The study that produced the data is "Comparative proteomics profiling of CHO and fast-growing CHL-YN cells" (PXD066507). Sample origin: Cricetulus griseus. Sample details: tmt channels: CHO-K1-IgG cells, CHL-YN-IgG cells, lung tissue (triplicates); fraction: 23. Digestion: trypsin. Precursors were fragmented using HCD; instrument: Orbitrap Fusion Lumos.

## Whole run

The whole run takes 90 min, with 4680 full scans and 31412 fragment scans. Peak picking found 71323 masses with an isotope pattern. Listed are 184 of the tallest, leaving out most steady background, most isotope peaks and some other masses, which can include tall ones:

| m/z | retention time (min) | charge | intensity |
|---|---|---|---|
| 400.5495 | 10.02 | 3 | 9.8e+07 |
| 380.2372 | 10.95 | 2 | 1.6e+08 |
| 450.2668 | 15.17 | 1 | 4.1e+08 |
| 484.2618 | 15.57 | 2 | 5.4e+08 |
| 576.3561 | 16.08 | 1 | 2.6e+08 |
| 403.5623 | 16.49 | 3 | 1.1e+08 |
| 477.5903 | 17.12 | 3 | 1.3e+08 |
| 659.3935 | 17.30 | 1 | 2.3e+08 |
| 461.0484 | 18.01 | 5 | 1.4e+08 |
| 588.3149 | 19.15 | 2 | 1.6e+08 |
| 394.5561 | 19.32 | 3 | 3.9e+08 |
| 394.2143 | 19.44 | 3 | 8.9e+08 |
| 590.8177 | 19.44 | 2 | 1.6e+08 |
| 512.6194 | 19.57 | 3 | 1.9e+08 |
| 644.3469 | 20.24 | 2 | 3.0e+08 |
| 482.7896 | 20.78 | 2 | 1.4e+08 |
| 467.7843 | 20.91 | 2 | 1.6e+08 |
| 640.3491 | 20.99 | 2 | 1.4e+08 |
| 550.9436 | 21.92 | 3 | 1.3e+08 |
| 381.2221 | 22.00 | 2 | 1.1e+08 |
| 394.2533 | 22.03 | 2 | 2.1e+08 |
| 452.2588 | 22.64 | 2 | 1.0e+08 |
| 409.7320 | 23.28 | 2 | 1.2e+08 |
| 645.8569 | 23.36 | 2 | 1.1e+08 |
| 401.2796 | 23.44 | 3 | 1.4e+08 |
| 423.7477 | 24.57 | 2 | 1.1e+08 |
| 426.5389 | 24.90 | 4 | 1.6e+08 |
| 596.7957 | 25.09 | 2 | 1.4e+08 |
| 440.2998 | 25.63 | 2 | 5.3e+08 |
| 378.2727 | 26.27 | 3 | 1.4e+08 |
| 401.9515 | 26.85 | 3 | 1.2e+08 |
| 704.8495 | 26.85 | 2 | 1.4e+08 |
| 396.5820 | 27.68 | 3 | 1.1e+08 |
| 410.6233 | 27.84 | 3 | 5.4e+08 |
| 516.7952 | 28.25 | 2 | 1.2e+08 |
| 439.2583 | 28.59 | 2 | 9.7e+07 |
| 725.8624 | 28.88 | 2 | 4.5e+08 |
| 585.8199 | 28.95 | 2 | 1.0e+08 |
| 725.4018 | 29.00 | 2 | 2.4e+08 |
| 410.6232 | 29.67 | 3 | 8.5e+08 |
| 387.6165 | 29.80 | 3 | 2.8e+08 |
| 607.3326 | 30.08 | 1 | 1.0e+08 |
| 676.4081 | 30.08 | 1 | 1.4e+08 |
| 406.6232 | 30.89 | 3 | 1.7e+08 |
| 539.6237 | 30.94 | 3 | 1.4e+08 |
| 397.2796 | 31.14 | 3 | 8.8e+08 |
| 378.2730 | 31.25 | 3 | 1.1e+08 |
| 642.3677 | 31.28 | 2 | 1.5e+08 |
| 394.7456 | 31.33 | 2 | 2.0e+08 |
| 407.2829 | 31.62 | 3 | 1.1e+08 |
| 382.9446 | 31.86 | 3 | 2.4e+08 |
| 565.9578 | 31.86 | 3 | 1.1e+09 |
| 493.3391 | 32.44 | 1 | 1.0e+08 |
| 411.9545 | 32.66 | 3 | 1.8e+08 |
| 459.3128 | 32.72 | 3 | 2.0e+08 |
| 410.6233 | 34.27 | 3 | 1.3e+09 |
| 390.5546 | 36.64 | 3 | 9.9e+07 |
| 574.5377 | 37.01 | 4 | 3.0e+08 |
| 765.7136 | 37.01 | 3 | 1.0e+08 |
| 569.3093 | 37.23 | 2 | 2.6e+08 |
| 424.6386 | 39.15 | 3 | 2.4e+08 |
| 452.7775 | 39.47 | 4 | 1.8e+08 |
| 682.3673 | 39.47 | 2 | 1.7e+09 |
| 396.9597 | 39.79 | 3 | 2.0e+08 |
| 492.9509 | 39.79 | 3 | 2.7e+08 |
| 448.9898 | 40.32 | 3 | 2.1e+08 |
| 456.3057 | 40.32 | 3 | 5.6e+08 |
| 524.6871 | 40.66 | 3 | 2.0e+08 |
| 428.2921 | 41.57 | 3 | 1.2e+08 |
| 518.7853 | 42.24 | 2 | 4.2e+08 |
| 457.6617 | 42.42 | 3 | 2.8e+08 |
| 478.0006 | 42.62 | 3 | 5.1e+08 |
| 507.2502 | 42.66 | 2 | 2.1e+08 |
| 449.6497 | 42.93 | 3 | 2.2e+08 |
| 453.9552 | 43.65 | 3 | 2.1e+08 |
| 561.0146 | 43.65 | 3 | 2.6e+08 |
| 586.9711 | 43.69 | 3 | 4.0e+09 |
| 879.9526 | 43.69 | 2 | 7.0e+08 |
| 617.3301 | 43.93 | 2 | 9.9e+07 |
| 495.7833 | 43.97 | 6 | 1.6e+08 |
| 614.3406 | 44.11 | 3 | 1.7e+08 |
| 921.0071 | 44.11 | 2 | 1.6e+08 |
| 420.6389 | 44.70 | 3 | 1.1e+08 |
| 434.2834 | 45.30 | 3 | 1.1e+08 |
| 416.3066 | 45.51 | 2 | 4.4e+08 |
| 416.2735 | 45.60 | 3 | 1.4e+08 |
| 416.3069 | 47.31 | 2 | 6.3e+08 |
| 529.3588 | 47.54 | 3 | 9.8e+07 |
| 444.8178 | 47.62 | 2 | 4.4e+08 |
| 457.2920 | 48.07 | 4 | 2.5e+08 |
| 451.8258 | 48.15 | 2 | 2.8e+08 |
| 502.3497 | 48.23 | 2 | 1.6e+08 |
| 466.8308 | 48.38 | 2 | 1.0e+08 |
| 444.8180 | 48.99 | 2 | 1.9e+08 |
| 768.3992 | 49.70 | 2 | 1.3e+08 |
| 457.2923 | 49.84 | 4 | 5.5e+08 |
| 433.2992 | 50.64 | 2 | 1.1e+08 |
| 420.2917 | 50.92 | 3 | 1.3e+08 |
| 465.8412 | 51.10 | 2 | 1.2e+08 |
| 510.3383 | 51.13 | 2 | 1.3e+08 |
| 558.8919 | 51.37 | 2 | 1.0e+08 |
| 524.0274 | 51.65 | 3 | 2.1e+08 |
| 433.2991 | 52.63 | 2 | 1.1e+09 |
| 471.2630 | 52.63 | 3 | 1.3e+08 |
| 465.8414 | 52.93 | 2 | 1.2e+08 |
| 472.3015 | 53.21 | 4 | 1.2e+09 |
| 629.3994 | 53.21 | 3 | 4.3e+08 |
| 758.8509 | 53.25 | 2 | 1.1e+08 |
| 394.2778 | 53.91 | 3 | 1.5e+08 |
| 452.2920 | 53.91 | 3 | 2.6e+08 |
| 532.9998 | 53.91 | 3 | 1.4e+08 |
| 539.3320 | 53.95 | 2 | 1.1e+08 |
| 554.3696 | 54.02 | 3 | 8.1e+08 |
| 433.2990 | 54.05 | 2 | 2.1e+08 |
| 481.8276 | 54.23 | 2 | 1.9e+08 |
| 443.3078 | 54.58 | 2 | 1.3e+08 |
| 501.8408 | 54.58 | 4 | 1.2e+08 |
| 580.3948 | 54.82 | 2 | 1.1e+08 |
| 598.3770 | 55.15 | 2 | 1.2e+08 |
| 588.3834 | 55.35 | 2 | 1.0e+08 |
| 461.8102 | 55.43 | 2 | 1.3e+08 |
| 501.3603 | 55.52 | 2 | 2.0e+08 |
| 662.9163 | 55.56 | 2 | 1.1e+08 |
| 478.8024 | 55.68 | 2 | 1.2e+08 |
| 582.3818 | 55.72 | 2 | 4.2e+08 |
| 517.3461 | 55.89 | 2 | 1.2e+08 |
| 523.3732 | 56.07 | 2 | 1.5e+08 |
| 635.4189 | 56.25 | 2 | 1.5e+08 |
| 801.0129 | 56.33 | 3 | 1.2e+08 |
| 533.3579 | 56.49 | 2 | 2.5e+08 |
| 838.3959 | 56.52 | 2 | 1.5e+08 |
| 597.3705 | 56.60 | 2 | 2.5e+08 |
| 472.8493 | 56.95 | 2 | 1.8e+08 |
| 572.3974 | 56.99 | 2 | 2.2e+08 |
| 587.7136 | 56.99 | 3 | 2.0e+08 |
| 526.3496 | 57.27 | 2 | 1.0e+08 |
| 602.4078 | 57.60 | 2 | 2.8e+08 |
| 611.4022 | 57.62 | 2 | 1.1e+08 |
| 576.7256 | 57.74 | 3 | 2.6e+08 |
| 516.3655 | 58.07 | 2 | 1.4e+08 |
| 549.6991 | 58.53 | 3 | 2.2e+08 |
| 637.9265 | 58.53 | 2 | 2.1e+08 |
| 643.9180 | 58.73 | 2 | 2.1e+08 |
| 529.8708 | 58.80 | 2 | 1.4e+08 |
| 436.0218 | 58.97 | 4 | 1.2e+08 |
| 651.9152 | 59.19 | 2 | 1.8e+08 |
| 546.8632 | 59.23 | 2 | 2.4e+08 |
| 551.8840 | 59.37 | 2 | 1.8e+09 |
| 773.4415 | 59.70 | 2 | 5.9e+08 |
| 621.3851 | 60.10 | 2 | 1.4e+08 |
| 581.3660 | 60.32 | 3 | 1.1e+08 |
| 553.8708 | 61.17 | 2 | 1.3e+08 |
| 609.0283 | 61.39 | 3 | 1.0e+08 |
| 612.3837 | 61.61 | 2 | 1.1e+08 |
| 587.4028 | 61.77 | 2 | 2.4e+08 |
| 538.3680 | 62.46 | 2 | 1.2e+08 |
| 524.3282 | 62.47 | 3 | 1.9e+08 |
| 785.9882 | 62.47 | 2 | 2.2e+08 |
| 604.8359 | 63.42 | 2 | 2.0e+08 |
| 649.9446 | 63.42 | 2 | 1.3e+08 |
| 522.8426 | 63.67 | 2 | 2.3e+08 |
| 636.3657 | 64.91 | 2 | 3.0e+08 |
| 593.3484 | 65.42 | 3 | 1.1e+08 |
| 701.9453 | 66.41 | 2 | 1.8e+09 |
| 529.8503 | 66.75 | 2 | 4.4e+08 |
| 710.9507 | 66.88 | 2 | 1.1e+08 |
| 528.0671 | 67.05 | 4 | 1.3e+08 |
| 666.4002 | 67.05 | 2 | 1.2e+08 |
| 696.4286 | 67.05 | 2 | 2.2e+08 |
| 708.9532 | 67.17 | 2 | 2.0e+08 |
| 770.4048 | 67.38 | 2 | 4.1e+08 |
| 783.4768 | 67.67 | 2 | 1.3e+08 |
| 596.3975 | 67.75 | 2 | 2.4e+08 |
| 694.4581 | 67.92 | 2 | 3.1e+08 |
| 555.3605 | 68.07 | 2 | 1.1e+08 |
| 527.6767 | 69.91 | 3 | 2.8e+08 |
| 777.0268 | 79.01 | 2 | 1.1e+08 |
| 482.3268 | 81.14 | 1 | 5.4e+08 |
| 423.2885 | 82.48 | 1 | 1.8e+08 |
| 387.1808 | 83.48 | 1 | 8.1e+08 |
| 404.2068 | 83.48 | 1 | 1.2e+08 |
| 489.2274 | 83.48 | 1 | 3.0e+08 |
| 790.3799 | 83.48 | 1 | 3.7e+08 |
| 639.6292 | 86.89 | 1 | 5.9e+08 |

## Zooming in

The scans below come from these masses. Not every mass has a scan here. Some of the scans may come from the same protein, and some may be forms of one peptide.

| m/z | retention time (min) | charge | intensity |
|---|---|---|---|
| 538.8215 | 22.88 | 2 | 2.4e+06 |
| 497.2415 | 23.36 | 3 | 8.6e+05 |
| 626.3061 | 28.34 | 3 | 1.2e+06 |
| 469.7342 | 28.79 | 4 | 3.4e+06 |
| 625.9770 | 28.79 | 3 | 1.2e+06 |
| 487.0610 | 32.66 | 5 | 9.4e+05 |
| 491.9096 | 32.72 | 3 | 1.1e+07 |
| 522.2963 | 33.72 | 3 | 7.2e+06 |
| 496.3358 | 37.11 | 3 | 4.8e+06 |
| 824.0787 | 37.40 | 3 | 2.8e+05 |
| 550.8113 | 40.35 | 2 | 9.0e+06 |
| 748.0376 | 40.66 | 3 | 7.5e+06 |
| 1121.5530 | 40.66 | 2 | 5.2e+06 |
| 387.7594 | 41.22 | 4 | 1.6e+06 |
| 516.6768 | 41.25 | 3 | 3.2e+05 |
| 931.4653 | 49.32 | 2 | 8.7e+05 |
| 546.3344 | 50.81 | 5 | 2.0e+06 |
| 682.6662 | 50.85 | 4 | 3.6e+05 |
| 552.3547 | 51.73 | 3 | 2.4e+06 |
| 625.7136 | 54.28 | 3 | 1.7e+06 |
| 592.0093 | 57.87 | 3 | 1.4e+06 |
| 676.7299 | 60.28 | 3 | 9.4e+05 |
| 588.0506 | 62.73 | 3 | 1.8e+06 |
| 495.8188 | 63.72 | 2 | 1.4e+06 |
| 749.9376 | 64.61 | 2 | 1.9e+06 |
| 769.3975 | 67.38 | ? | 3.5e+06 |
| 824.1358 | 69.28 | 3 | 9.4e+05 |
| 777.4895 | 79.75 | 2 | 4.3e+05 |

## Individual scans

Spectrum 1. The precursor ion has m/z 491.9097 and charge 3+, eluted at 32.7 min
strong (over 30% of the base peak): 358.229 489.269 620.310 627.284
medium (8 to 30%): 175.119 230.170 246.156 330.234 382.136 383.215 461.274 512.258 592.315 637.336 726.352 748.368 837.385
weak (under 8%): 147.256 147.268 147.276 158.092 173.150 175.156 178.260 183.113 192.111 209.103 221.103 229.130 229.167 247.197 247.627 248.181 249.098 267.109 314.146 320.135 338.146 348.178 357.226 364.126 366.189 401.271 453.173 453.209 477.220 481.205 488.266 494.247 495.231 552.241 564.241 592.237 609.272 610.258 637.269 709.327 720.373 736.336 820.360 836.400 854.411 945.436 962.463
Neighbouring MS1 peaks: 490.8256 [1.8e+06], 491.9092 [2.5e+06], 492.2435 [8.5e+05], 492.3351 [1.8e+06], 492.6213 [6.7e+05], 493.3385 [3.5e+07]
Proposed peptide: (+229.16)-QMMQVDEHAR, probability 99%
Protein: Unconventional myosin-Vb (I79_013090, G3HQI8)
Annotated peaks: y_1 (175.119), y_2 (246.156), y_3 (383.215), y_3 2+ (192.111), y_4 (512.258), y_5 (627.284), y_5 2+ (314.146), y_6 (726.352), y_7 (854.411), b_1 (358.229), b_2 (489.269), b_3 (620.310), b_4 (748.368), b_6 (962.463), y_1-NH3 (158.092), y_2-NH3 (229.130), y_3-NH3 (366.189), y_4-H2O (494.247), y_4-NH3 (495.231), y_4-H2O 2+ (247.627), y_5-H2O (609.272), y_5-NH3 (610.258), y_6-NH3 (709.327), y_7-H2O (836.400), y_7-NH3 (837.385), b_6-NH3 (945.436), a_1 (330.234), a_2 (461.274), a_3 (592.315), a_4 (720.373), int. HA (209.103), int. EH-H2O (249.098), int. EH (267.109), int. EHA-H2O (320.135), int. EHA (338.146), int. DEH-H2O (364.126), int. DEH (382.136), int. DEHA (453.173), int. VDEH (481.205), whole tag (230.170)

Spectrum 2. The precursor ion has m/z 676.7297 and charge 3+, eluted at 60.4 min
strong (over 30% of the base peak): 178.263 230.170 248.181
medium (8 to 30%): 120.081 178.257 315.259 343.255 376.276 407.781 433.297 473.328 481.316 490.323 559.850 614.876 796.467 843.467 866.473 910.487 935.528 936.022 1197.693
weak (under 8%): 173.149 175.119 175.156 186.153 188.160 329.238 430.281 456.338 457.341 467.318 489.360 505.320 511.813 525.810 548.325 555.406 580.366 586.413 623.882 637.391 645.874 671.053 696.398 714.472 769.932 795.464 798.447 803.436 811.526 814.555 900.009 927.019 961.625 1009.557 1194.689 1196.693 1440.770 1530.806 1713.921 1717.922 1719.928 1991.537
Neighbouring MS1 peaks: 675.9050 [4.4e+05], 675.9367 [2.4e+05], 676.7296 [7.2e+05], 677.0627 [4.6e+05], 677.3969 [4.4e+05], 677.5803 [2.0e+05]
Proposed peptide: (+229.16)-IFFTGDVNK(+229.16)DGK(+229.16), probability 99%
Protein: Mitochondrial adenyl nucleotide antiporter SLC25A24 (Slc25a24, A0A8C2MCZ0)
Annotated peaks: y_1 (376.276), y_2 (433.297), y_3 (548.325), y_6 2+ (559.850), y_8 2+ (645.874), y_9 2+ (696.398), y_10 2+ (769.932), y_11 2+ (843.467), b_1 (343.255), b_2 (490.323), b_3 (637.391), b_5 (795.464), b_6 (910.487), b_7 (1009.557), b_10 2+ (798.447), a_1 (315.259), precursor-NH3 3+ (671.053), immonium F (120.081), whole tag (230.170)

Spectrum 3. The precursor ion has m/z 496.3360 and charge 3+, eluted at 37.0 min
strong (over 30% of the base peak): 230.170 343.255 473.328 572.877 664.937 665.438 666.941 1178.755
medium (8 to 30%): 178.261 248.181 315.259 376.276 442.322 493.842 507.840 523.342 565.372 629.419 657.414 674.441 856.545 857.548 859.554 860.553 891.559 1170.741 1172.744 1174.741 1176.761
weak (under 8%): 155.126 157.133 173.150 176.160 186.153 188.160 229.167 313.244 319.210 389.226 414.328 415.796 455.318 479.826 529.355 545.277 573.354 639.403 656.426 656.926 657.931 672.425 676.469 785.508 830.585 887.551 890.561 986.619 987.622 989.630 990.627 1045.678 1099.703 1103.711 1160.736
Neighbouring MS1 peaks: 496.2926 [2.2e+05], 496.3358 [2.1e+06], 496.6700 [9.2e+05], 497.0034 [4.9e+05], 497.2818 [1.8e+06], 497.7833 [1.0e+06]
Proposed peptide: (+229.16)-LVSQK(+229.16)PK(+229.16), probability 99%
Protein: Ribosome production factor 2 homolog (Rpf2, A0A8C2LMJ4)
Annotated peaks: y_1 (376.276), y_2 (473.328), y_3 (830.585), y_3 2+ (415.796), y_4 2+ (479.826), y_5 (1045.678), y_5 2+ (523.342), y_6 2+ (572.877), b_1 (343.255), b_2 (442.322), b_3 (529.355), b_4 (657.414), b_5 2+ (507.840), y_2-H2O (455.318), b_4-H2O (639.403), a_1 (315.259), a_2 (414.328), a_4 (629.419), int. SQK(+229.16) (573.354), int. VSQK(+229.16) (672.425), whole tag (230.170)

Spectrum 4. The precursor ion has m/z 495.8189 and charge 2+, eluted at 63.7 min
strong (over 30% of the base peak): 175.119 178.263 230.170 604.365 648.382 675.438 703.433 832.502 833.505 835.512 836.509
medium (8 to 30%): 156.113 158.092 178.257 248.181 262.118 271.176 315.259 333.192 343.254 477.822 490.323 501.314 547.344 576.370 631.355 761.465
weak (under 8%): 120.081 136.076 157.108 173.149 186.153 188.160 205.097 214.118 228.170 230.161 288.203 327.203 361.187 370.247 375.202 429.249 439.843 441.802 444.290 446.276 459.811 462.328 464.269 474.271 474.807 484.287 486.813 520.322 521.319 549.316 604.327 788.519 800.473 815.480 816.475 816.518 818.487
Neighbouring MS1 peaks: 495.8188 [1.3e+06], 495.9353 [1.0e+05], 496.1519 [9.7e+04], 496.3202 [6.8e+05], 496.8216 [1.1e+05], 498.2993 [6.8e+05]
Proposed peptide: (+229.16)-LFGGVLR, probability 99%
Protein: Cartilage-associated protein (Crtap, A0A9J7FY62)
Annotated peaks: y_1 (175.119), y_2 (288.203), y_4 (444.290), y_5 (501.314), y_6 (648.382), b_1 (343.254), b_2 (490.323), b_3 (547.344), b_4 (604.365), b_5 (703.433), b_6 (816.518), y_1-H2O (157.108), y_1-NH3 (158.092), y_2-NH3 (271.176), y_3-NH3 (370.247), y_5-NH3 (484.287), y_6-NH3 (631.355), a_1 (315.259), a_2 (462.328), a_4 (576.370), a_5 (675.438), a_6 (788.519), precursor-H2O 2+ (486.813), int. FG (205.097), int. GGV (214.118), int. FGG (262.118), int. GGVL (327.203), int. FGGV (361.187), immonium F (120.081), whole tag (230.170)

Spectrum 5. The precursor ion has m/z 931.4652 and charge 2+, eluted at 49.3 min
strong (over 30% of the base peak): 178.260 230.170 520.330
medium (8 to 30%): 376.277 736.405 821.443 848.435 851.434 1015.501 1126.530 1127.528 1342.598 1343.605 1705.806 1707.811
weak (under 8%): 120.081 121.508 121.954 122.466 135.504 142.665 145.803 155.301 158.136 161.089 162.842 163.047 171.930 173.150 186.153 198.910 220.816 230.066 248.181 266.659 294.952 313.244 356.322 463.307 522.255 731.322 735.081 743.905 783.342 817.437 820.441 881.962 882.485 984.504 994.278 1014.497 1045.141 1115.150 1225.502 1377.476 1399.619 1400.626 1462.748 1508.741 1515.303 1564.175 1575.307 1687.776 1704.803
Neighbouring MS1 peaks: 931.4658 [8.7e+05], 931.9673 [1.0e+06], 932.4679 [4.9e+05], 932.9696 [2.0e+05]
Proposed peptide: (+229.16)-EFNK(+100.02)YDTDGSK(+229.16), probability 85%
Protein: Actin-related protein 3 (Actr3, G3GZE6)
Annotated peaks: y_1 (376.277), y_2 (463.307), y_3 (520.330), y_5 (736.405), y_6 (851.434), y_7 (1014.497), b_4 (848.435), b_6 (1126.530), b_8 (1342.598), b_9 (1399.619), a_4 (820.441), immonium F (120.081), whole tag (230.170), y_7 M+1 (1015.501), b_9 M+1 (1400.626)

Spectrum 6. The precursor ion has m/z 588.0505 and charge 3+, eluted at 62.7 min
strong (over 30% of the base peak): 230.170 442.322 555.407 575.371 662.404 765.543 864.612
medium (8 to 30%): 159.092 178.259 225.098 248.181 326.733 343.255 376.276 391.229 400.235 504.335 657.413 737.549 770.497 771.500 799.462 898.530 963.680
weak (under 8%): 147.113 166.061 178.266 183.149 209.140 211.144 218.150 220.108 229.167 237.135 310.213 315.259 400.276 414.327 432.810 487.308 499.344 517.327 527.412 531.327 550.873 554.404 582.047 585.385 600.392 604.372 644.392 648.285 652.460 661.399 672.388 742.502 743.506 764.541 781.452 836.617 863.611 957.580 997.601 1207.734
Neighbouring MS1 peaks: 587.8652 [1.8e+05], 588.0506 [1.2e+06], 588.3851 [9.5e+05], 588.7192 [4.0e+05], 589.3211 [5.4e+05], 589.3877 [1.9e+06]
Proposed peptide: (+229.16)-LVIPLVVHSAQK(+229.16), probability 99%
Protein: Telomere-associated protein RIF1 (Rif1, A0A9J7G6T6)
Annotated peaks: y_1 (376.276), y_2 (504.335), y_3 (575.371), y_4 (662.404), y_5 (799.462), y_5 2+ (400.235), y_6 (898.530), y_7 (997.601), y_9 (1207.734), y_9 2+ (604.372), b_1 (343.255), b_2 (442.322), b_3 (555.407), b_4 (652.460), b_5 (765.543), b_6 (864.612), b_7 (963.680), b_8 2+ (550.873), y_2-NH3 (487.308), y_4-H2O (644.392), y_5-H2O (781.452), y_5-H2O 2+ (391.229), b_9-H2O 2+ (585.385), a_1 (315.259), a_2 (414.327), a_3 (527.412), a_5 (737.549), a_6 (836.617), precursor-H2O 3+ (582.047), int. IP-CO (183.149), int. VH-CO (209.140), int. IP (211.144), int. HS (225.098), int. VH (237.135), int. VIP (310.213), whole tag (230.170)

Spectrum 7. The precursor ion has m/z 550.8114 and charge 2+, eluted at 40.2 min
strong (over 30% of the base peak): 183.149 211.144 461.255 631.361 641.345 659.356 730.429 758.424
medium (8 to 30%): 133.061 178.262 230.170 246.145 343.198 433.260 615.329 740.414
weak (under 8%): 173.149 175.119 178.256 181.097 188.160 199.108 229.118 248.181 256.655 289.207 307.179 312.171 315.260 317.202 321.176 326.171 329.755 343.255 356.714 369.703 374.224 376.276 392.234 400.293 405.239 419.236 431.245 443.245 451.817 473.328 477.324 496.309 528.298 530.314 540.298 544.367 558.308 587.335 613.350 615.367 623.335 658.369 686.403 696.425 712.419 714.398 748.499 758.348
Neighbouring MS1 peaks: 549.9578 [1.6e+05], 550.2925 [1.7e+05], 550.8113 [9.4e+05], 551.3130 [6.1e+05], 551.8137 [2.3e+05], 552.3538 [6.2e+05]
Proposed peptide: (+229.16)-SGSPTVPIN, probability 99%
Protein: calcium/calmodulin-dependent protein kinase (LOC100752268, A0A8C2M8T2)
Annotated peaks: y_1 (133.061), y_2 (246.145), y_3 (343.198), b_1 (317.202), b_2 (374.224), b_3 (461.255), b_4 (558.308), b_5 (659.356), b_6 (758.424), y_2-NH3 (229.118), y_3-NH3 (326.171), y_6-NH3 (623.335), b_3-H2O (443.245), b_4-H2O (540.298), b_5-H2O (641.345), b_6-H2O (740.414), a_1 (289.207), a_3 (433.260), a_4 (530.314), a_5 (631.361), a_6 (730.429), int. PT-H2O (181.097), int. PI-CO (183.149), int. PT (199.108), int. PI (211.144), whole tag (230.170)

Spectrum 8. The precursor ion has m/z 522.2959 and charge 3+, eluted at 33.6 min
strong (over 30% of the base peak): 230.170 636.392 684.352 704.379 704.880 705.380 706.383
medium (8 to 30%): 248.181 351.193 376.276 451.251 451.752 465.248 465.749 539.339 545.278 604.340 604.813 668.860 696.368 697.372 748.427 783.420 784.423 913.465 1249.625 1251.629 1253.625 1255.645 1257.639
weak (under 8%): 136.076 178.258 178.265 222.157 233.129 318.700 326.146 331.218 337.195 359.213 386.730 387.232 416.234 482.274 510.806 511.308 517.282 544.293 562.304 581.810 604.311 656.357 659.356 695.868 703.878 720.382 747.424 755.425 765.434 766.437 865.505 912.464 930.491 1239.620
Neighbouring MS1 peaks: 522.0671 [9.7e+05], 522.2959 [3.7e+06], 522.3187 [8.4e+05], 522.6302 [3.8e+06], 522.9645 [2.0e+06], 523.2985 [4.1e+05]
Proposed peptide: (+229.16)-EGERVEPYK(+229.16), probability 99%
Protein: ATP-dependent RNA helicase A (Dhx9, A0A9J7G2T1)
Annotated peaks: y_1 (376.276), y_2 (539.339), y_3 (636.392), y_3 2+ (318.700), y_4 (765.434), y_6 2+ (510.806), b_1 (359.213), b_2 (416.234), b_3 (545.278), b_4 2+ (351.193), b_6 2+ (465.248), y_4-H2O (747.424), b_4-NH3 (684.352), b_5-NH3 (783.420), b_6-NH3 (912.464), a_1 (331.218), a_3 (517.282), int. RVEP (482.274), immonium Y (136.076), whole tag (230.170)

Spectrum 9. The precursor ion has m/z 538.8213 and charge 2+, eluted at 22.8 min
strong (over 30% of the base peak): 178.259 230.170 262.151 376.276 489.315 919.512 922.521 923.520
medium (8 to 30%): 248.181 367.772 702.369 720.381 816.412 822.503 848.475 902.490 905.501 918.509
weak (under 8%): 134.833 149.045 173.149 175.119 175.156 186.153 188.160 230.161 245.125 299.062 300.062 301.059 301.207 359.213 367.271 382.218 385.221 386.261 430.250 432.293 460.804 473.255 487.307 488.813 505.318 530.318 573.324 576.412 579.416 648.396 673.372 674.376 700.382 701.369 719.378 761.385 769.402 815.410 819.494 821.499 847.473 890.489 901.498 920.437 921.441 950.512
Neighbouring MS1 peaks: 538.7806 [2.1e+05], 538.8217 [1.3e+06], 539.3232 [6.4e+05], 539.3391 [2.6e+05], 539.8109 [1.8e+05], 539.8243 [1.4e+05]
Proposed peptide: no reliable match

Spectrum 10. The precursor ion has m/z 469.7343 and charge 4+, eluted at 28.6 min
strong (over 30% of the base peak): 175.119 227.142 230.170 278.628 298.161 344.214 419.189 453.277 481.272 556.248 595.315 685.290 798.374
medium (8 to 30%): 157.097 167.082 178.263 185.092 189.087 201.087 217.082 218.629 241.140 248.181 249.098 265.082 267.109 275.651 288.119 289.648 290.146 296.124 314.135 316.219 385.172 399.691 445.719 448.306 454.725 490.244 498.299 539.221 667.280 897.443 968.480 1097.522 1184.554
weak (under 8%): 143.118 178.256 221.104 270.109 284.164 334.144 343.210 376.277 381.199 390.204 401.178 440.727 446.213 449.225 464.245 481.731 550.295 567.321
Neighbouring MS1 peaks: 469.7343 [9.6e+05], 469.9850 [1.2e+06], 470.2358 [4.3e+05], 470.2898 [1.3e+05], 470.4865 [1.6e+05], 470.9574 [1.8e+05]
Proposed peptide: (+229.16)-NHNPSEAVLEHEDR, probability 99%
Protein: Telomere-associated protein RIF1 (Rif1, A0A9J7G6T6)
Annotated peaks: y_1 (175.119), y_2 (290.146), y_3 (419.189), y_4 (556.248), y_4 2+ (278.628), y_5 (685.290), y_6 (798.374), y_6 2+ (399.691), y_7 (897.443), y_7 2+ (449.225), y_8 (968.480), y_9 (1097.522), y_10 (1184.554), b_1 (344.214), b_2 (481.272), b_2 2+ (241.140), b_3 (595.315), b_3 2+ (298.161), b_5 2+ (390.204), b_6 2+ (454.725), b_7 2+ (490.244), y_3-H2O (401.178), y_4-NH3 (539.221), y_5-H2O (667.280), y_5-H2O 2+ (334.144), b_2-NH3 (464.245), b_3-NH3 2+ (289.648), b_5-H2O 2+ (381.199), b_6-H2O 2+ (445.719), b_6-NH3 2+ (446.213), b_7-NH3 2+ (481.731), a_1 (316.219), a_2 (453.277), a_3 (567.321), int. PS-CO (157.097), int. PS-H2O (167.082), int. PS (185.092), int. SE-CO (189.087), int. EA (201.087), int. SE (217.082), int. EH-H2O (249.098), int. EH (267.109), int. SEA-H2O (270.109), int. SEA (288.119), int. PSE-H2O (296.124), int. PSE (314.135), int. PSEA (385.172), whole tag (230.170)

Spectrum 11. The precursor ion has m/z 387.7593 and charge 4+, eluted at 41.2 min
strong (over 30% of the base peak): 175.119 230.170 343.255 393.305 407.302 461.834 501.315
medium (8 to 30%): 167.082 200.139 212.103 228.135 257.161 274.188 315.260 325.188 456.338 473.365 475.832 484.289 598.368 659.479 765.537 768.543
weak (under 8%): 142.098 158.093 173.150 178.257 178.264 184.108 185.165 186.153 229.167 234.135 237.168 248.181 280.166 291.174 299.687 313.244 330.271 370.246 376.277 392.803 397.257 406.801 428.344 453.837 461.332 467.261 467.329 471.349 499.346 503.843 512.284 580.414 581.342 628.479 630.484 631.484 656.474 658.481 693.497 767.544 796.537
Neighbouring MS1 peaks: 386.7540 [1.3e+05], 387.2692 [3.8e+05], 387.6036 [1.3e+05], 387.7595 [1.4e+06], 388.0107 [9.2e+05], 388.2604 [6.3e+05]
Proposed peptide: (+229.16)-LLK(+229.16)HPNIVR, probability 99%
Protein: calcium/calmodulin-dependent protein kinase (LOC100752268, A0A8C2M8T2)
Annotated peaks: y_1 (175.119), y_2 (274.188), y_4 (501.315), y_5 (598.368), y_5 2+ (299.687), b_1 (343.255), b_2 (456.338), b_3 2+ (407.302), b_4 2+ (475.832), y_1-NH3 (158.093), y_2-NH3 (257.161), y_3-NH3 (370.246), y_4-NH3 (484.289), y_5-NH3 (581.342), y_5-NH3 2+ (291.174), a_1 (315.260), a_2 (428.344), int. PN-CO (184.108), int. NI-CO (200.139), int. PN (212.103), int. NI (228.135), int. PNI (325.188), int. LK(+229.16) (471.349), whole tag (230.170)

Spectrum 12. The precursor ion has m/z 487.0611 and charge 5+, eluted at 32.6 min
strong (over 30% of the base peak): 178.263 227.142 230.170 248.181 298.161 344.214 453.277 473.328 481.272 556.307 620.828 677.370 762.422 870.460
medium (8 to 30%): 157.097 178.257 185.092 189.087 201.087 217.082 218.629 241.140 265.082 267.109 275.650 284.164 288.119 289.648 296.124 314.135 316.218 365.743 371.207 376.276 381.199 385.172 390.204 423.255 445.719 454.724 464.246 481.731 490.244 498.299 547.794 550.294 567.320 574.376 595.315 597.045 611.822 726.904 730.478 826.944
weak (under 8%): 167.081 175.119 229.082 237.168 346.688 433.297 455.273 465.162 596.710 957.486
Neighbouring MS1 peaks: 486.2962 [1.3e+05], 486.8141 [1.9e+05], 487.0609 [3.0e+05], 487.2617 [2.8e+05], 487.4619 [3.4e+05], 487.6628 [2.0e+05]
Compared with scan 10, this peptide measures about 555.36 Da heavier. The peaks in common include scan 10's b_1, b_2, b_2 2+, b_3, b_3 2+, b_5 2+, b_6 2+ and b_7 2+. Shifted by that mass, divided by the ion's charge: scan 10's y_1 to 730.478 (y_4 here), y_4 2+ to 556.307 (y_7 2+ here), y_6 2+ to 677.370 (y_9 2+ here), y_7 2+ to 726.904 (y_10 2+ here).
Proposed peptide: (+229.16)-NHNPSEAVLEHEDRTPK(+229.16), probability 99%
Protein: Telomere-associated protein RIF1 (Rif1, A0A9J7G6T6)
Annotated peaks: y_1 (376.276), y_2 (473.328), y_2 2+ (237.168), y_3 (574.376), y_4 (730.478), y_4 2+ (365.743), y_5 2+ (423.255), y_7 2+ (556.307), y_7 3+ (371.207), y_8 2+ (620.828), y_9 2+ (677.370), y_10 2+ (726.904), y_11 2+ (762.422), y_12 2+ (826.944), y_13 2+ (870.460), b_1 (344.214), b_2 (481.272), b_2 2+ (241.140), b_3 (595.315), b_3 2+ (298.161), b_4 2+ (346.688), b_5 2+ (390.204), b_6 2+ (454.724), b_7 2+ (490.244), y_7-NH3 2+ (547.794), y_8-H2O 2+ (611.822), b_2-NH3 (464.246), b_3-NH3 2+ (289.648), b_5-H2O 2+ (381.199), b_6-H2O 2+ (445.719), b_7-NH3 2+ (481.731), a_1 (316.218), a_2 (453.277), a_3 (567.320), int. PS-CO (157.097), int. PS-H2O (167.081), int. PS (185.092), int. SE-CO (189.087), int. EA (201.087), int. SE (217.082), int. EH (267.109), int. SEA (288.119), int. PSE-H2O (296.124), int. PSE (314.135), int. PSEA (385.172), whole tag (230.170)

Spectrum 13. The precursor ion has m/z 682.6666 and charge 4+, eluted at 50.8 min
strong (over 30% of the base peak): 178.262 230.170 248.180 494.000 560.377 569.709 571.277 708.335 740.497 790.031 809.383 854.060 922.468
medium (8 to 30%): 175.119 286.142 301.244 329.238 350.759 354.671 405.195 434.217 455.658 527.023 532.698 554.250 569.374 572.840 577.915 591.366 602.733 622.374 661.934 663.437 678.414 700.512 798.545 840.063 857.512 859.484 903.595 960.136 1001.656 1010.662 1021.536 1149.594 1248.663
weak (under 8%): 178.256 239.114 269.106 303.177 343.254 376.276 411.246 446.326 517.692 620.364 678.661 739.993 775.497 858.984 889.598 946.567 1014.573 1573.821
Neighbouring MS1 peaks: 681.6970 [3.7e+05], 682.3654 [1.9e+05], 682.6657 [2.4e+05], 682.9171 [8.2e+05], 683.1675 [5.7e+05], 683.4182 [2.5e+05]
Proposed peptide: (+229.16)-LK(+229.16)PK(+229.16)PIDVQVITHHMQR, probability 90% or (+229.16)-IK(+229.16)PK(+229.16)PVEVQVITHHMQR, probability 5%
The evidence is split between these peptides.
Protein: Actin-related protein 3 (Actr3, G3GZE6)
Annotated peaks for the first candidate: y_1 (175.119), y_2 (303.177), y_3 (434.217), y_4 (571.277), y_4 2+ (286.142), y_5 (708.335), y_5 2+ (354.671), y_6 (809.383), y_6 2+ (405.195), y_7 (922.468), y_8 (1021.536), y_9 (1149.594), y_10 (1248.663), y_13 (1573.821), y_15 2+ (1014.573), b_1 (343.254), b_2 (700.512), b_2 2+ (350.759), b_4 2+ (577.915), b_6 3+ (455.658), b_7 2+ (740.497), b_7 3+ (494.000), b_8 2+ (790.031), b_8 3+ (527.023), b_9 2+ (854.060), b_9 3+ (569.709), b_10 2+ (903.595), b_10 3+ (602.733), b_11 2+ (960.136), b_12 2+ (1010.662), y_4-NH3 (554.250), b_12-H2O 2+ (1001.656), precursor-NH3 4+ (678.414), int. TH (239.114), int. HM (269.106), whole tag (230.170), precursor-NH3 4+ M+1 (678.661)

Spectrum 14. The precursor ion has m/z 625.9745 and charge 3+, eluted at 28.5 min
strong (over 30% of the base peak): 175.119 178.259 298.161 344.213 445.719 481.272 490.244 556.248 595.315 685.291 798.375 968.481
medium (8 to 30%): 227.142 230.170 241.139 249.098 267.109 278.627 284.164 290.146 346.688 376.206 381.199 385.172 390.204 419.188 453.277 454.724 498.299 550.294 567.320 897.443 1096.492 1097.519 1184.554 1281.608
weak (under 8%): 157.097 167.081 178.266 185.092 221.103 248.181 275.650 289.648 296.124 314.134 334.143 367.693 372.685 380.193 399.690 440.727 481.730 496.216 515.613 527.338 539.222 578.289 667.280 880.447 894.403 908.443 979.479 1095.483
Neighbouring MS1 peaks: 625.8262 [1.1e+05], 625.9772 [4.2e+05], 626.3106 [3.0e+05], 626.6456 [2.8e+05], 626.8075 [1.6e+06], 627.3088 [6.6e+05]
The same neutral mass as scan 10, at another charge and at about the same time. The peaks in common include scan 10's y_4 2+, y_5, y_6, y_6 2+, y_7, y_8, y_9 and y_10.
Proposed peptide: (+229.16)-NHNPSEAVLEHEDR, probability 99%
Protein: Telomere-associated protein RIF1 (Rif1, A0A9J7G6T6)
Annotated peaks: y_1 (175.119), y_2 (290.146), y_3 (419.188), y_4 (556.248), y_4 2+ (278.627), y_5 (685.291), y_6 (798.375), y_6 2+ (399.690), y_7 (897.443), y_8 (968.481), y_9 (1097.519), y_10 (1184.554), y_11 (1281.608), b_1 (344.213), b_2 (481.272), b_2 2+ (241.139), b_3 (595.315), b_3 2+ (298.161), b_4 2+ (346.688), b_5 2+ (390.204), b_6 (908.443), b_6 2+ (454.724), b_7 (979.479), b_7 2+ (490.244), y_4-NH3 (539.222), y_5-H2O (667.280), y_5-H2O 2+ (334.143), b_3-NH3 (578.289), b_3-NH3 2+ (289.648), b_5-H2O 2+ (381.199), b_6-H2O 2+ (445.719), b_7-NH3 2+ (481.730), a_2 (453.277), a_3 (567.320), a_6 (880.447), int. PS-CO (157.097), int. PS-H2O (167.081), int. PS (185.092), int. EH-H2O (249.098), int. EH (267.109), int. PSE-H2O (296.124), int. PSE (314.134), int. LEH (380.193), int. PSEA (385.172), whole tag (230.170)

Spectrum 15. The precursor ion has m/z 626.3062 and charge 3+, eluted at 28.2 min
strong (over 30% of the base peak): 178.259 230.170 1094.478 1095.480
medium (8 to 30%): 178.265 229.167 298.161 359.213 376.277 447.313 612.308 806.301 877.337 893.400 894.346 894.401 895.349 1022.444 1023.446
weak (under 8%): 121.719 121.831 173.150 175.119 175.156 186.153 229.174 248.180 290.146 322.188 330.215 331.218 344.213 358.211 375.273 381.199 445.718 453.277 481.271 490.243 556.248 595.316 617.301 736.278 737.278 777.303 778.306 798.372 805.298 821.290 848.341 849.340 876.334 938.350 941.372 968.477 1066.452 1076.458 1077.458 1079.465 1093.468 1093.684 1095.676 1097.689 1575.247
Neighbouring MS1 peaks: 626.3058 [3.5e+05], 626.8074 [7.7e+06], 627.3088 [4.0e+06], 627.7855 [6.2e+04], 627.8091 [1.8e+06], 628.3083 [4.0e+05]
Proposed peptide: (+229.16)-NHNPSEAVLEHEDR via the M+1 peak, probability 75%
Protein: Telomere-associated protein RIF1 (Rif1, A0A9J7G6T6), if the peptide is right
Annotated peaks: y_1 (175.119), y_2 (290.146), y_4 (556.248), y_6 (798.372), y_8 (968.477), b_1 (344.213), b_2 (481.271), b_3 (595.316), b_3 2+ (298.161), b_7 2+ (490.243), b_5-H2O 2+ (381.199), b_6-H2O 2+ (445.718), a_2 (453.277), whole tag (230.170)

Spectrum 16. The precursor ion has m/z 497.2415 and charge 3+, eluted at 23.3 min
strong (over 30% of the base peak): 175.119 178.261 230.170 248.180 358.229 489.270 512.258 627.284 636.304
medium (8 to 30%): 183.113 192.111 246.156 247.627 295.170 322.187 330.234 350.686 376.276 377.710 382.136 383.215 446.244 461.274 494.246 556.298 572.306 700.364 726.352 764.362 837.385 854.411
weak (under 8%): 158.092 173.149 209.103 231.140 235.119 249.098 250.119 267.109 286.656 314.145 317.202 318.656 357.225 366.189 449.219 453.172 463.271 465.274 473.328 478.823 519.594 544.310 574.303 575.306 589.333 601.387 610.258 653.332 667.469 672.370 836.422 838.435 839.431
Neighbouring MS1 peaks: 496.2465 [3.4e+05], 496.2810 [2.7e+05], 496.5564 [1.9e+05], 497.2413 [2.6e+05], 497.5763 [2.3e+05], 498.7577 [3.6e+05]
Relative to scan 1, the neutral mass is about 16.00 Da heavier. Recurring here: that scan's y_2, y_3, y_3 2+, y_4, y_5, y_5 2+, y_6 and y_7. Shifted by that mass: that scan's b_3 to 636.304, b_4 to 764.362.
Proposed peptide: (+229.16)-QMM(+15.99)QVDEHAR, probability 98%
Protein: Unconventional myosin-Vb (I79_013090, G3HQI8)
Annotated peaks: y_1 (175.119), y_2 (246.156), y_3 (383.215), y_3 2+ (192.111), y_4 (512.258), y_5 (627.284), y_5 2+ (314.145), y_6 (726.352), y_7 (854.411), b_1 (358.229), b_2 (489.270), b_3 (636.304), b_4 (764.362), y_1-NH3 (158.092), y_3-NH3 (366.189), y_4-H2O (494.246), y_4-H2O 2+ (247.627), y_5-NH3 (610.258), y_7-NH3 (837.385), b_3-CH4SO (572.306), b_4-CH4SO (700.364), a_1 (330.234), a_2 (461.274), int. HA (209.103), int. EH-H2O (249.098), int. EH (267.109), int. DEH (382.136), int. DEHA (453.172), whole tag (230.170)

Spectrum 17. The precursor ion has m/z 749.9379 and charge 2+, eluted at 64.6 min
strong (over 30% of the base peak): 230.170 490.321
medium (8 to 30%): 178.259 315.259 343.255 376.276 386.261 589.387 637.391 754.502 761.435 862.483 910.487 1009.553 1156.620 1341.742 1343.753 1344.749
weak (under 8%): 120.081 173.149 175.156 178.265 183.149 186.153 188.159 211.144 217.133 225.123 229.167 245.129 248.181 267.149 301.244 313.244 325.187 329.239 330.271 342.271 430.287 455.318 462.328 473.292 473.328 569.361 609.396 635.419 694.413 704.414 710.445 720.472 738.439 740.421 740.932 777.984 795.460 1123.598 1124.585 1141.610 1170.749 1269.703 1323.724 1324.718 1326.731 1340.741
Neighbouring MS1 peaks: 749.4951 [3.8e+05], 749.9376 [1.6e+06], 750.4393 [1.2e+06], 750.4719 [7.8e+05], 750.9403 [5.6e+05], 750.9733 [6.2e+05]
Relative to scan 2, this peptide measures about 529.31 Da lighter. Shared peaks include scan 2's b_1, b_2, b_3, b_5, b_6, b_7 and y_1.
Proposed peptide: (+229.16)-IFFTGDVNK(+229.16), probability 99%
Protein: Mitochondrial adenyl nucleotide antiporter SLC25A24 (Slc25a24, A0A8C2MCZ0)
Annotated peaks: y_1 (376.276), y_3 (589.387), y_4 (704.414), y_5 (761.435), y_6 (862.483), y_8 (1156.620), b_1 (343.255), b_2 (490.321), b_3 (637.391), b_4 (738.439), b_5 (795.460), b_6 (910.487), b_7 (1009.553), b_8 (1123.598), y_2-NH3 (473.292), a_1 (315.259), a_2 (462.328), a_3 (609.396), a_4 (710.445), precursor-H2O 2+ (740.932), immonium F (120.081), whole tag (230.170)

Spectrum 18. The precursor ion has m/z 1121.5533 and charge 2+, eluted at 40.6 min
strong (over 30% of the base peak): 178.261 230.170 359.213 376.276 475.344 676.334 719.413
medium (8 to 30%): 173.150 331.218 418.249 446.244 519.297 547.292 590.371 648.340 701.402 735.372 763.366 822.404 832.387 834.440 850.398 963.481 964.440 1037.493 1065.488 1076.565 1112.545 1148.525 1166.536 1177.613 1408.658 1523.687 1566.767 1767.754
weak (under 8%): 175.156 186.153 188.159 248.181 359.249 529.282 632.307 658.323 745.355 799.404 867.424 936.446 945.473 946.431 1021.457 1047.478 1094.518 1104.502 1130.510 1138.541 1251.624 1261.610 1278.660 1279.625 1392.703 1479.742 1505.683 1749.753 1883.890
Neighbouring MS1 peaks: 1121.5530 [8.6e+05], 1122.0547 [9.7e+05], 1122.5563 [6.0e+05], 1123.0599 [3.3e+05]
Proposed peptide: (+229.16)-ESTESSNTTIEDEDVK(+229.16), probability 99%
Protein: calcium/calmodulin-dependent protein kinase (LOC100752268, A0A8C2M8T2)
Annotated peaks: y_1 (376.276), y_2 (475.344), y_3 (590.371), y_4 (719.413), y_5 (834.440), y_6 (963.481), y_7 (1076.565), y_8 (1177.613), y_9 (1278.660), y_10 (1392.703), y_11 (1479.742), y_12 (1566.767), y_15 (1883.890), b_1 (359.213), b_2 (446.244), b_3 (547.292), b_4 (676.334), b_5 (763.366), b_6 (850.398), b_7 (964.440), b_8 (1065.488), b_9 (1166.536), b_10 (1279.625), b_11 (1408.658), b_12 (1523.687), b_14 (1767.754), y_1-NH3 (359.249), y_4-H2O (701.402), y_6-H2O (945.473), b_3-H2O (529.282), b_4-H2O (658.323), b_5-H2O (745.355), b_6-H2O (832.387), b_7-H2O (946.431), b_8-H2O (1047.478), b_9-H2O (1148.525), b_10-H2O (1261.610), b_12-H2O (1505.683), b_14-H2O (1749.753), a_1 (331.218), a_2 (418.249), a_3 (519.297), a_4 (648.340), a_5 (735.372), a_6 (822.404), a_7 (936.446), a_8 (1037.493), a_9 (1138.541), a_10 (1251.624), precursor-H2O 2+ (1112.545), whole tag (230.170)

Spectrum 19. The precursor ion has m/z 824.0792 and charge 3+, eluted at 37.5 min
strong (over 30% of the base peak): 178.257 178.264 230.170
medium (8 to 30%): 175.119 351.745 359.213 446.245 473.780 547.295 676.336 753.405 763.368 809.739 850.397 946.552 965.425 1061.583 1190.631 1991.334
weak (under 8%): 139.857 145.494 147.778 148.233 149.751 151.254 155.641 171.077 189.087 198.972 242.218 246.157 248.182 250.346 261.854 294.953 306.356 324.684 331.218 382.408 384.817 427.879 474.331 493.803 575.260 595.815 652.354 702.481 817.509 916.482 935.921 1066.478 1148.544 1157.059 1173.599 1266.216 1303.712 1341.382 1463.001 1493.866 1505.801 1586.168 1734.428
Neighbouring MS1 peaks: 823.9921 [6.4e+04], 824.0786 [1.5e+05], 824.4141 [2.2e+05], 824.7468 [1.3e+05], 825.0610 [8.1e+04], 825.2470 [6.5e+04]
Against scan 18, the neutral mass is about 228.12 Da heavier. The peaks in common include that scan's b_1, b_2, b_3, b_4, b_5 and b_6.
Proposed peptide: (+229.16)-ESTESSN(+0.98)TTIEDEDVK(+229.16)AR, probability 99%
Protein: calcium/calmodulin-dependent protein kinase (LOC100752268, A0A8C2M8T2)
Annotated peaks: y_1 (175.119), y_2 (246.157), y_4 (702.481), y_4 2+ (351.745), y_5 (817.509), y_6 (946.552), y_6 2+ (473.780), y_7 (1061.583), y_8 (1190.631), y_8 2+ (595.815), y_9 (1303.712), y_9 2+ (652.354), y_11 (1505.801), y_11 2+ (753.405), b_1 (359.213), b_2 (446.245), b_3 (547.295), b_4 (676.336), b_5 (763.368), b_6 (850.397), b_7 (965.425), b_8 (1066.478), y_8-NH3 (1173.599), a_1 (331.218), int. ST-H2O (171.077), int. ST (189.087), whole tag (230.170)

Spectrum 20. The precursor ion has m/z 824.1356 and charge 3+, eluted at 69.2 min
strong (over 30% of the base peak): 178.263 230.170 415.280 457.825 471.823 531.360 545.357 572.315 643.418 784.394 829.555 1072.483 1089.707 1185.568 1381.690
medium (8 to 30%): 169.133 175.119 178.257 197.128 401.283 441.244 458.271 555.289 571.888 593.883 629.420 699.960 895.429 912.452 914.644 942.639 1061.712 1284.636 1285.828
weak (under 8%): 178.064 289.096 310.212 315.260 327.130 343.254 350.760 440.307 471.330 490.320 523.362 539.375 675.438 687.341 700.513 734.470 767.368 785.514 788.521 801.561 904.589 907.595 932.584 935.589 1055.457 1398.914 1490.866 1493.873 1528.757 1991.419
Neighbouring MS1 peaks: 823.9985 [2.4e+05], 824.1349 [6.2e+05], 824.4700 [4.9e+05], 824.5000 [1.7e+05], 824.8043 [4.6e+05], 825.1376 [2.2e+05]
Proposed peptide: (+229.16)-LK(+229.16)ELFPVLC(+57.02)QPDNPSVR, probability 99%
Protein: ATP-dependent RNA helicase DHX8 (LOC103158905, A0A9J7GID0)
Annotated peaks: y_1 (175.119), y_4 (458.271), y_5 (572.315), y_6 (687.341), y_7 (784.394), y_8 (912.452), y_9 (1072.483), y_10 (1185.568), y_11 (1284.636), y_12 (1381.690), y_13 (1528.757), b_1 (343.254), b_2 (700.513), b_2 2+ (350.760), b_3 (829.555), b_3 2+ (415.280), b_4 (942.639), b_4 2+ (471.823), b_5 (1089.707), b_5 2+ (545.357), b_6 2+ (593.883), b_7 (1285.828), b_7 2+ (643.418), b_8 (1398.914), b_8 2+ (699.960), y_4-NH3 (441.244), y_5-NH3 (555.289), y_7-NH3 (767.368), y_8-NH3 (895.429), y_9-NH3 (1055.457), a_1 (315.260), a_3 (801.561), a_4 (914.644), a_5 (1061.712), int. PV-CO (169.133), int. PV (197.128), int. C(+57.02)Q (289.096), int. PVL (310.212), int. PDN (327.130), whole tag (230.170)

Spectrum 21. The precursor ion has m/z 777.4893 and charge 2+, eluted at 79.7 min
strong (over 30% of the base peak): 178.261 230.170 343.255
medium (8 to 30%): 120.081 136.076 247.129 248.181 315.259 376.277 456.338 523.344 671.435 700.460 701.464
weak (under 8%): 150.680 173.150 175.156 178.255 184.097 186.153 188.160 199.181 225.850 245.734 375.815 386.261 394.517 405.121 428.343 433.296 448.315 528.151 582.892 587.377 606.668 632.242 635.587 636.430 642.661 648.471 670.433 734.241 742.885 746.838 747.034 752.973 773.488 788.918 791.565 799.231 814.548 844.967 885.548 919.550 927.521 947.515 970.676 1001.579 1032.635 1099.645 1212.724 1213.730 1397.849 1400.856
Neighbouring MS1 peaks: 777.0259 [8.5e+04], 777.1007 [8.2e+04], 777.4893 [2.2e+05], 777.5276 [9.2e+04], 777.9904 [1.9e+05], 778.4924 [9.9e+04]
Proposed peptide: (+229.16)-IIVDTFLFK(+229.16), probability 98%
Protein: Isopentenyl-diphosphate Delta-isomerase 1 (Idi1, G3GR90)
Annotated peaks: y_1 (376.277), y_2 (523.344), y_3 (636.430), b_1 (343.255), b_2 (456.338), b_4 (670.433), a_1 (315.259), a_2 (428.343), immonium F (120.081), whole tag (230.170)

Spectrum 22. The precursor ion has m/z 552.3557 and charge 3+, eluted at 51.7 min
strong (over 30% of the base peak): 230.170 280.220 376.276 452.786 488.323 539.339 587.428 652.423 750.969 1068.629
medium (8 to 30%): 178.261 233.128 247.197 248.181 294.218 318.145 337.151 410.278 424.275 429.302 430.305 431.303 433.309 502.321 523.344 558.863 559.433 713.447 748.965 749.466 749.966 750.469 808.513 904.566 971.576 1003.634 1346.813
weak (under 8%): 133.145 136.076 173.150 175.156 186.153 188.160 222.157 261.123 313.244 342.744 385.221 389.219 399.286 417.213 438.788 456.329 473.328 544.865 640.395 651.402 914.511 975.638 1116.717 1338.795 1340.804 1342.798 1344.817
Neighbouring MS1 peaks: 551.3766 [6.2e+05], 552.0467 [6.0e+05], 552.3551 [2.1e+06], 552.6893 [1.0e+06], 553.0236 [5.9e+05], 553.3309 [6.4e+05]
Proposed peptide: (+229.16)-K(+229.16)PYGVLYK(+229.16), probability 99%
Protein: Ribosome production factor 2 homolog (Rpf2, A0A8C2LMJ4)
Annotated peaks: y_1 (376.276), y_2 (539.339), y_3 (652.423), y_5 (808.513), y_6 (971.576), y_7 (1068.629), b_1 (587.428), b_1 2+ (294.218), b_2 2+ (342.744), b_3 2+ (424.275), b_4 (904.566), b_4 2+ (452.786), b_5 (1003.634), b_5 2+ (502.321), b_6 (1116.717), b_6 2+ (558.863), b_7 2+ (640.395), a_1 (559.433), a_5 (975.638), int. PYG (318.145), int. PYGV (417.213), immonium Y (136.076), whole tag (230.170)

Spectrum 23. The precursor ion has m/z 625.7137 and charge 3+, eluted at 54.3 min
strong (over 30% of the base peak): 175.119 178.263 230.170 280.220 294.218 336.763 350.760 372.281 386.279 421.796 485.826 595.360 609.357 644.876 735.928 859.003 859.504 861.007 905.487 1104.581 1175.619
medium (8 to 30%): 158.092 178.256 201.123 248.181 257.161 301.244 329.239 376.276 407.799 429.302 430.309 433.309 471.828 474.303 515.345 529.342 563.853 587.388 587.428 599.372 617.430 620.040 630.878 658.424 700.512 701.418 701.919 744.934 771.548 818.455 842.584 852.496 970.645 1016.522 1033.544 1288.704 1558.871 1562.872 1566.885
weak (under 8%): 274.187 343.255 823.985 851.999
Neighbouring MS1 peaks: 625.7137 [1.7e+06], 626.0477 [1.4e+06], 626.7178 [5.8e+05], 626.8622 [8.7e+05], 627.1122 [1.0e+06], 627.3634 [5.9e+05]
Proposed peptide: (+229.16)-K(+229.16)LAAQSC(+57.02)ALSLVR, probability 99%
Protein: ATP-dependent RNA helicase A (Dhx9, A0A9J7G2T1)
Annotated peaks: y_1 (175.119), y_2 (274.187), y_4 (474.303), y_5 (587.388), y_6 (658.424), y_7 (818.455), y_8 (905.487), y_9 (1033.544), y_10 (1104.581), y_11 (1175.619), y_12 (1288.704), b_1 (587.428), b_1 2+ (294.218), b_2 (700.512), b_2 2+ (350.760), b_3 (771.548), b_3 2+ (386.279), b_4 (842.584), b_4 2+ (421.796), b_5 (970.645), b_5 2+ (485.826), b_6 2+ (529.342), b_7 2+ (609.357), b_8 2+ (644.876), b_9 2+ (701.418), b_10 2+ (744.934), y_1-NH3 (158.092), y_2-NH3 (257.161), y_9-NH3 (1016.522), b_10-H2O 2+ (735.928), precursor-NH3 3+ (620.040), int. LS (201.123), whole tag (230.170), b_9 2+ M+1 (701.919)

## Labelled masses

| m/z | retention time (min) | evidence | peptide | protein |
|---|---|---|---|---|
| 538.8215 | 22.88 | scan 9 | not assigned | - |
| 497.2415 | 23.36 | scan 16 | (+229.16)-QMM(+15.99)QVDEHAR | Unconventional myosin-Vb (G3HQI8) |
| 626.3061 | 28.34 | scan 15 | (+229.16)-NHNPSEAVLEHEDR via the M+1 peak (uncertain) | Rif1, if the peptide is right |
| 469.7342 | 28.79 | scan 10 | (+229.16)-NHNPSEAVLEHEDR | Rif1 |
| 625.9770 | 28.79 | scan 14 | (+229.16)-NHNPSEAVLEHEDR | Rif1 |
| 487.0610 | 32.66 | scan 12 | (+229.16)-NHNPSEAVLEHEDRTPK(+229.16) | Rif1 |
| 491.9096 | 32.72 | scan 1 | (+229.16)-QMMQVDEHAR | Unconventional myosin-Vb (G3HQI8) |
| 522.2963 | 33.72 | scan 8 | (+229.16)-EGERVEPYK(+229.16) | Dhx9 |
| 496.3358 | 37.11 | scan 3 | (+229.16)-LVSQK(+229.16)PK(+229.16) | Rpf2 |
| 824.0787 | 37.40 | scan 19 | (+229.16)-ESTESSN(+0.98)TTIEDEDVK(+229.16)AR | calcium/calmodulin-dependent protein kinase (A0A8C2M8T2) |
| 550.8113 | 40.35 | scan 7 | (+229.16)-SGSPTVPIN | calcium/calmodulin-dependent protein kinase (A0A8C2M8T2) |
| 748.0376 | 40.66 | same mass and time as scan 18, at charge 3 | (+229.16)-ESTESSNTTIEDEDVK(+229.16) | calcium/calmodulin-dependent protein kinase (A0A8C2M8T2) |
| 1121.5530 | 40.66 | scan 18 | (+229.16)-ESTESSNTTIEDEDVK(+229.16) | calcium/calmodulin-dependent protein kinase (A0A8C2M8T2) |
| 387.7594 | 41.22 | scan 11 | (+229.16)-LLK(+229.16)HPNIVR | calcium/calmodulin-dependent protein kinase (A0A8C2M8T2) |
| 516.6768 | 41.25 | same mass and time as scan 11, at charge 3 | (+229.16)-LLK(+229.16)HPNIVR | calcium/calmodulin-dependent protein kinase (A0A8C2M8T2) |
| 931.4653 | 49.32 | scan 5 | (+229.16)-EFNK(+100.02)YDTDGSK(+229.16) | Actr3 |
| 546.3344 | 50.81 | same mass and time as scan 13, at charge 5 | (+229.16)-LK(+229.16)PK(+229.16)PIDVQVITHHMQR | Actr3 |
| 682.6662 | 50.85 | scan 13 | (+229.16)-LK(+229.16)PK(+229.16)PIDVQVITHHMQR | Actr3 |
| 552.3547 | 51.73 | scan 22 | (+229.16)-K(+229.16)PYGVLYK(+229.16) | Rpf2 |
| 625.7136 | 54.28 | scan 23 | (+229.16)-K(+229.16)LAAQSC(+57.02)ALSLVR | Dhx9 |
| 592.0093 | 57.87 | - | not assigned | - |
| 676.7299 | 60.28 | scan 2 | (+229.16)-IFFTGDVNK(+229.16)DGK(+229.16) | Slc25a24 |
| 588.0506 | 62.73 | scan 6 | (+229.16)-LVIPLVVHSAQK(+229.16) | Rif1 |
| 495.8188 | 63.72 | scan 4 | (+229.16)-LFGGVLR | Crtap |
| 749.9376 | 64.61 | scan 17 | (+229.16)-IFFTGDVNK(+229.16) | Slc25a24 |
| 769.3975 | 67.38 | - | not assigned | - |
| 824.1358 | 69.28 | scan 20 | (+229.16)-LK(+229.16)ELFPVLC(+57.02)QPDNPSVR | ATP-dependent RNA helicase DHX8 (A0A9J7GID0) |
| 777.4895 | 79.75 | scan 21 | (+229.16)-IIVDTFLFK(+229.16) | Idi1 |

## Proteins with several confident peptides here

- Scans 2 and 17: 2 peptides of Mitochondrial adenyl nucleotide antiporter SLC25A24 (Slc25a24, A0A8C2MCZ0). These scans cover residues 63-74 of its 475 residues.
- Scans 3 and 22: 2 peptides of Ribosome production factor 2 homolog (Rpf2, A0A8C2LMJ4). These scans cover residues 6-12 and 58-65 of its 307 residues.
- Scans 5 and 13: 2 peptides of Actin-related protein 3 (Actr3, G3GZE6). These scans cover residues 241-251 and 358-374 of its 418 residues.
- Scans 6, 10, 12 and 14: 3 peptides of Telomere-associated protein RIF1 (Rif1, A0A9J7G6T6). These scans cover residues 187-198 and 1330-1346 of its 2429 residues. Scan 15 may belong here too.
- Scans 7, 11, 18 and 19: 4 peptides of calcium/calmodulin-dependent protein kinase (LOC100752268, A0A8C2M8T2). These scans cover residues 67-75, 363-380 and 504-512 of its 512 residues.
- Scans 8 and 23: 2 peptides of ATP-dependent RNA helicase A (Dhx9, A0A9J7G2T1). These scans cover residues 240-252 and 271-279 of its 1388 residues.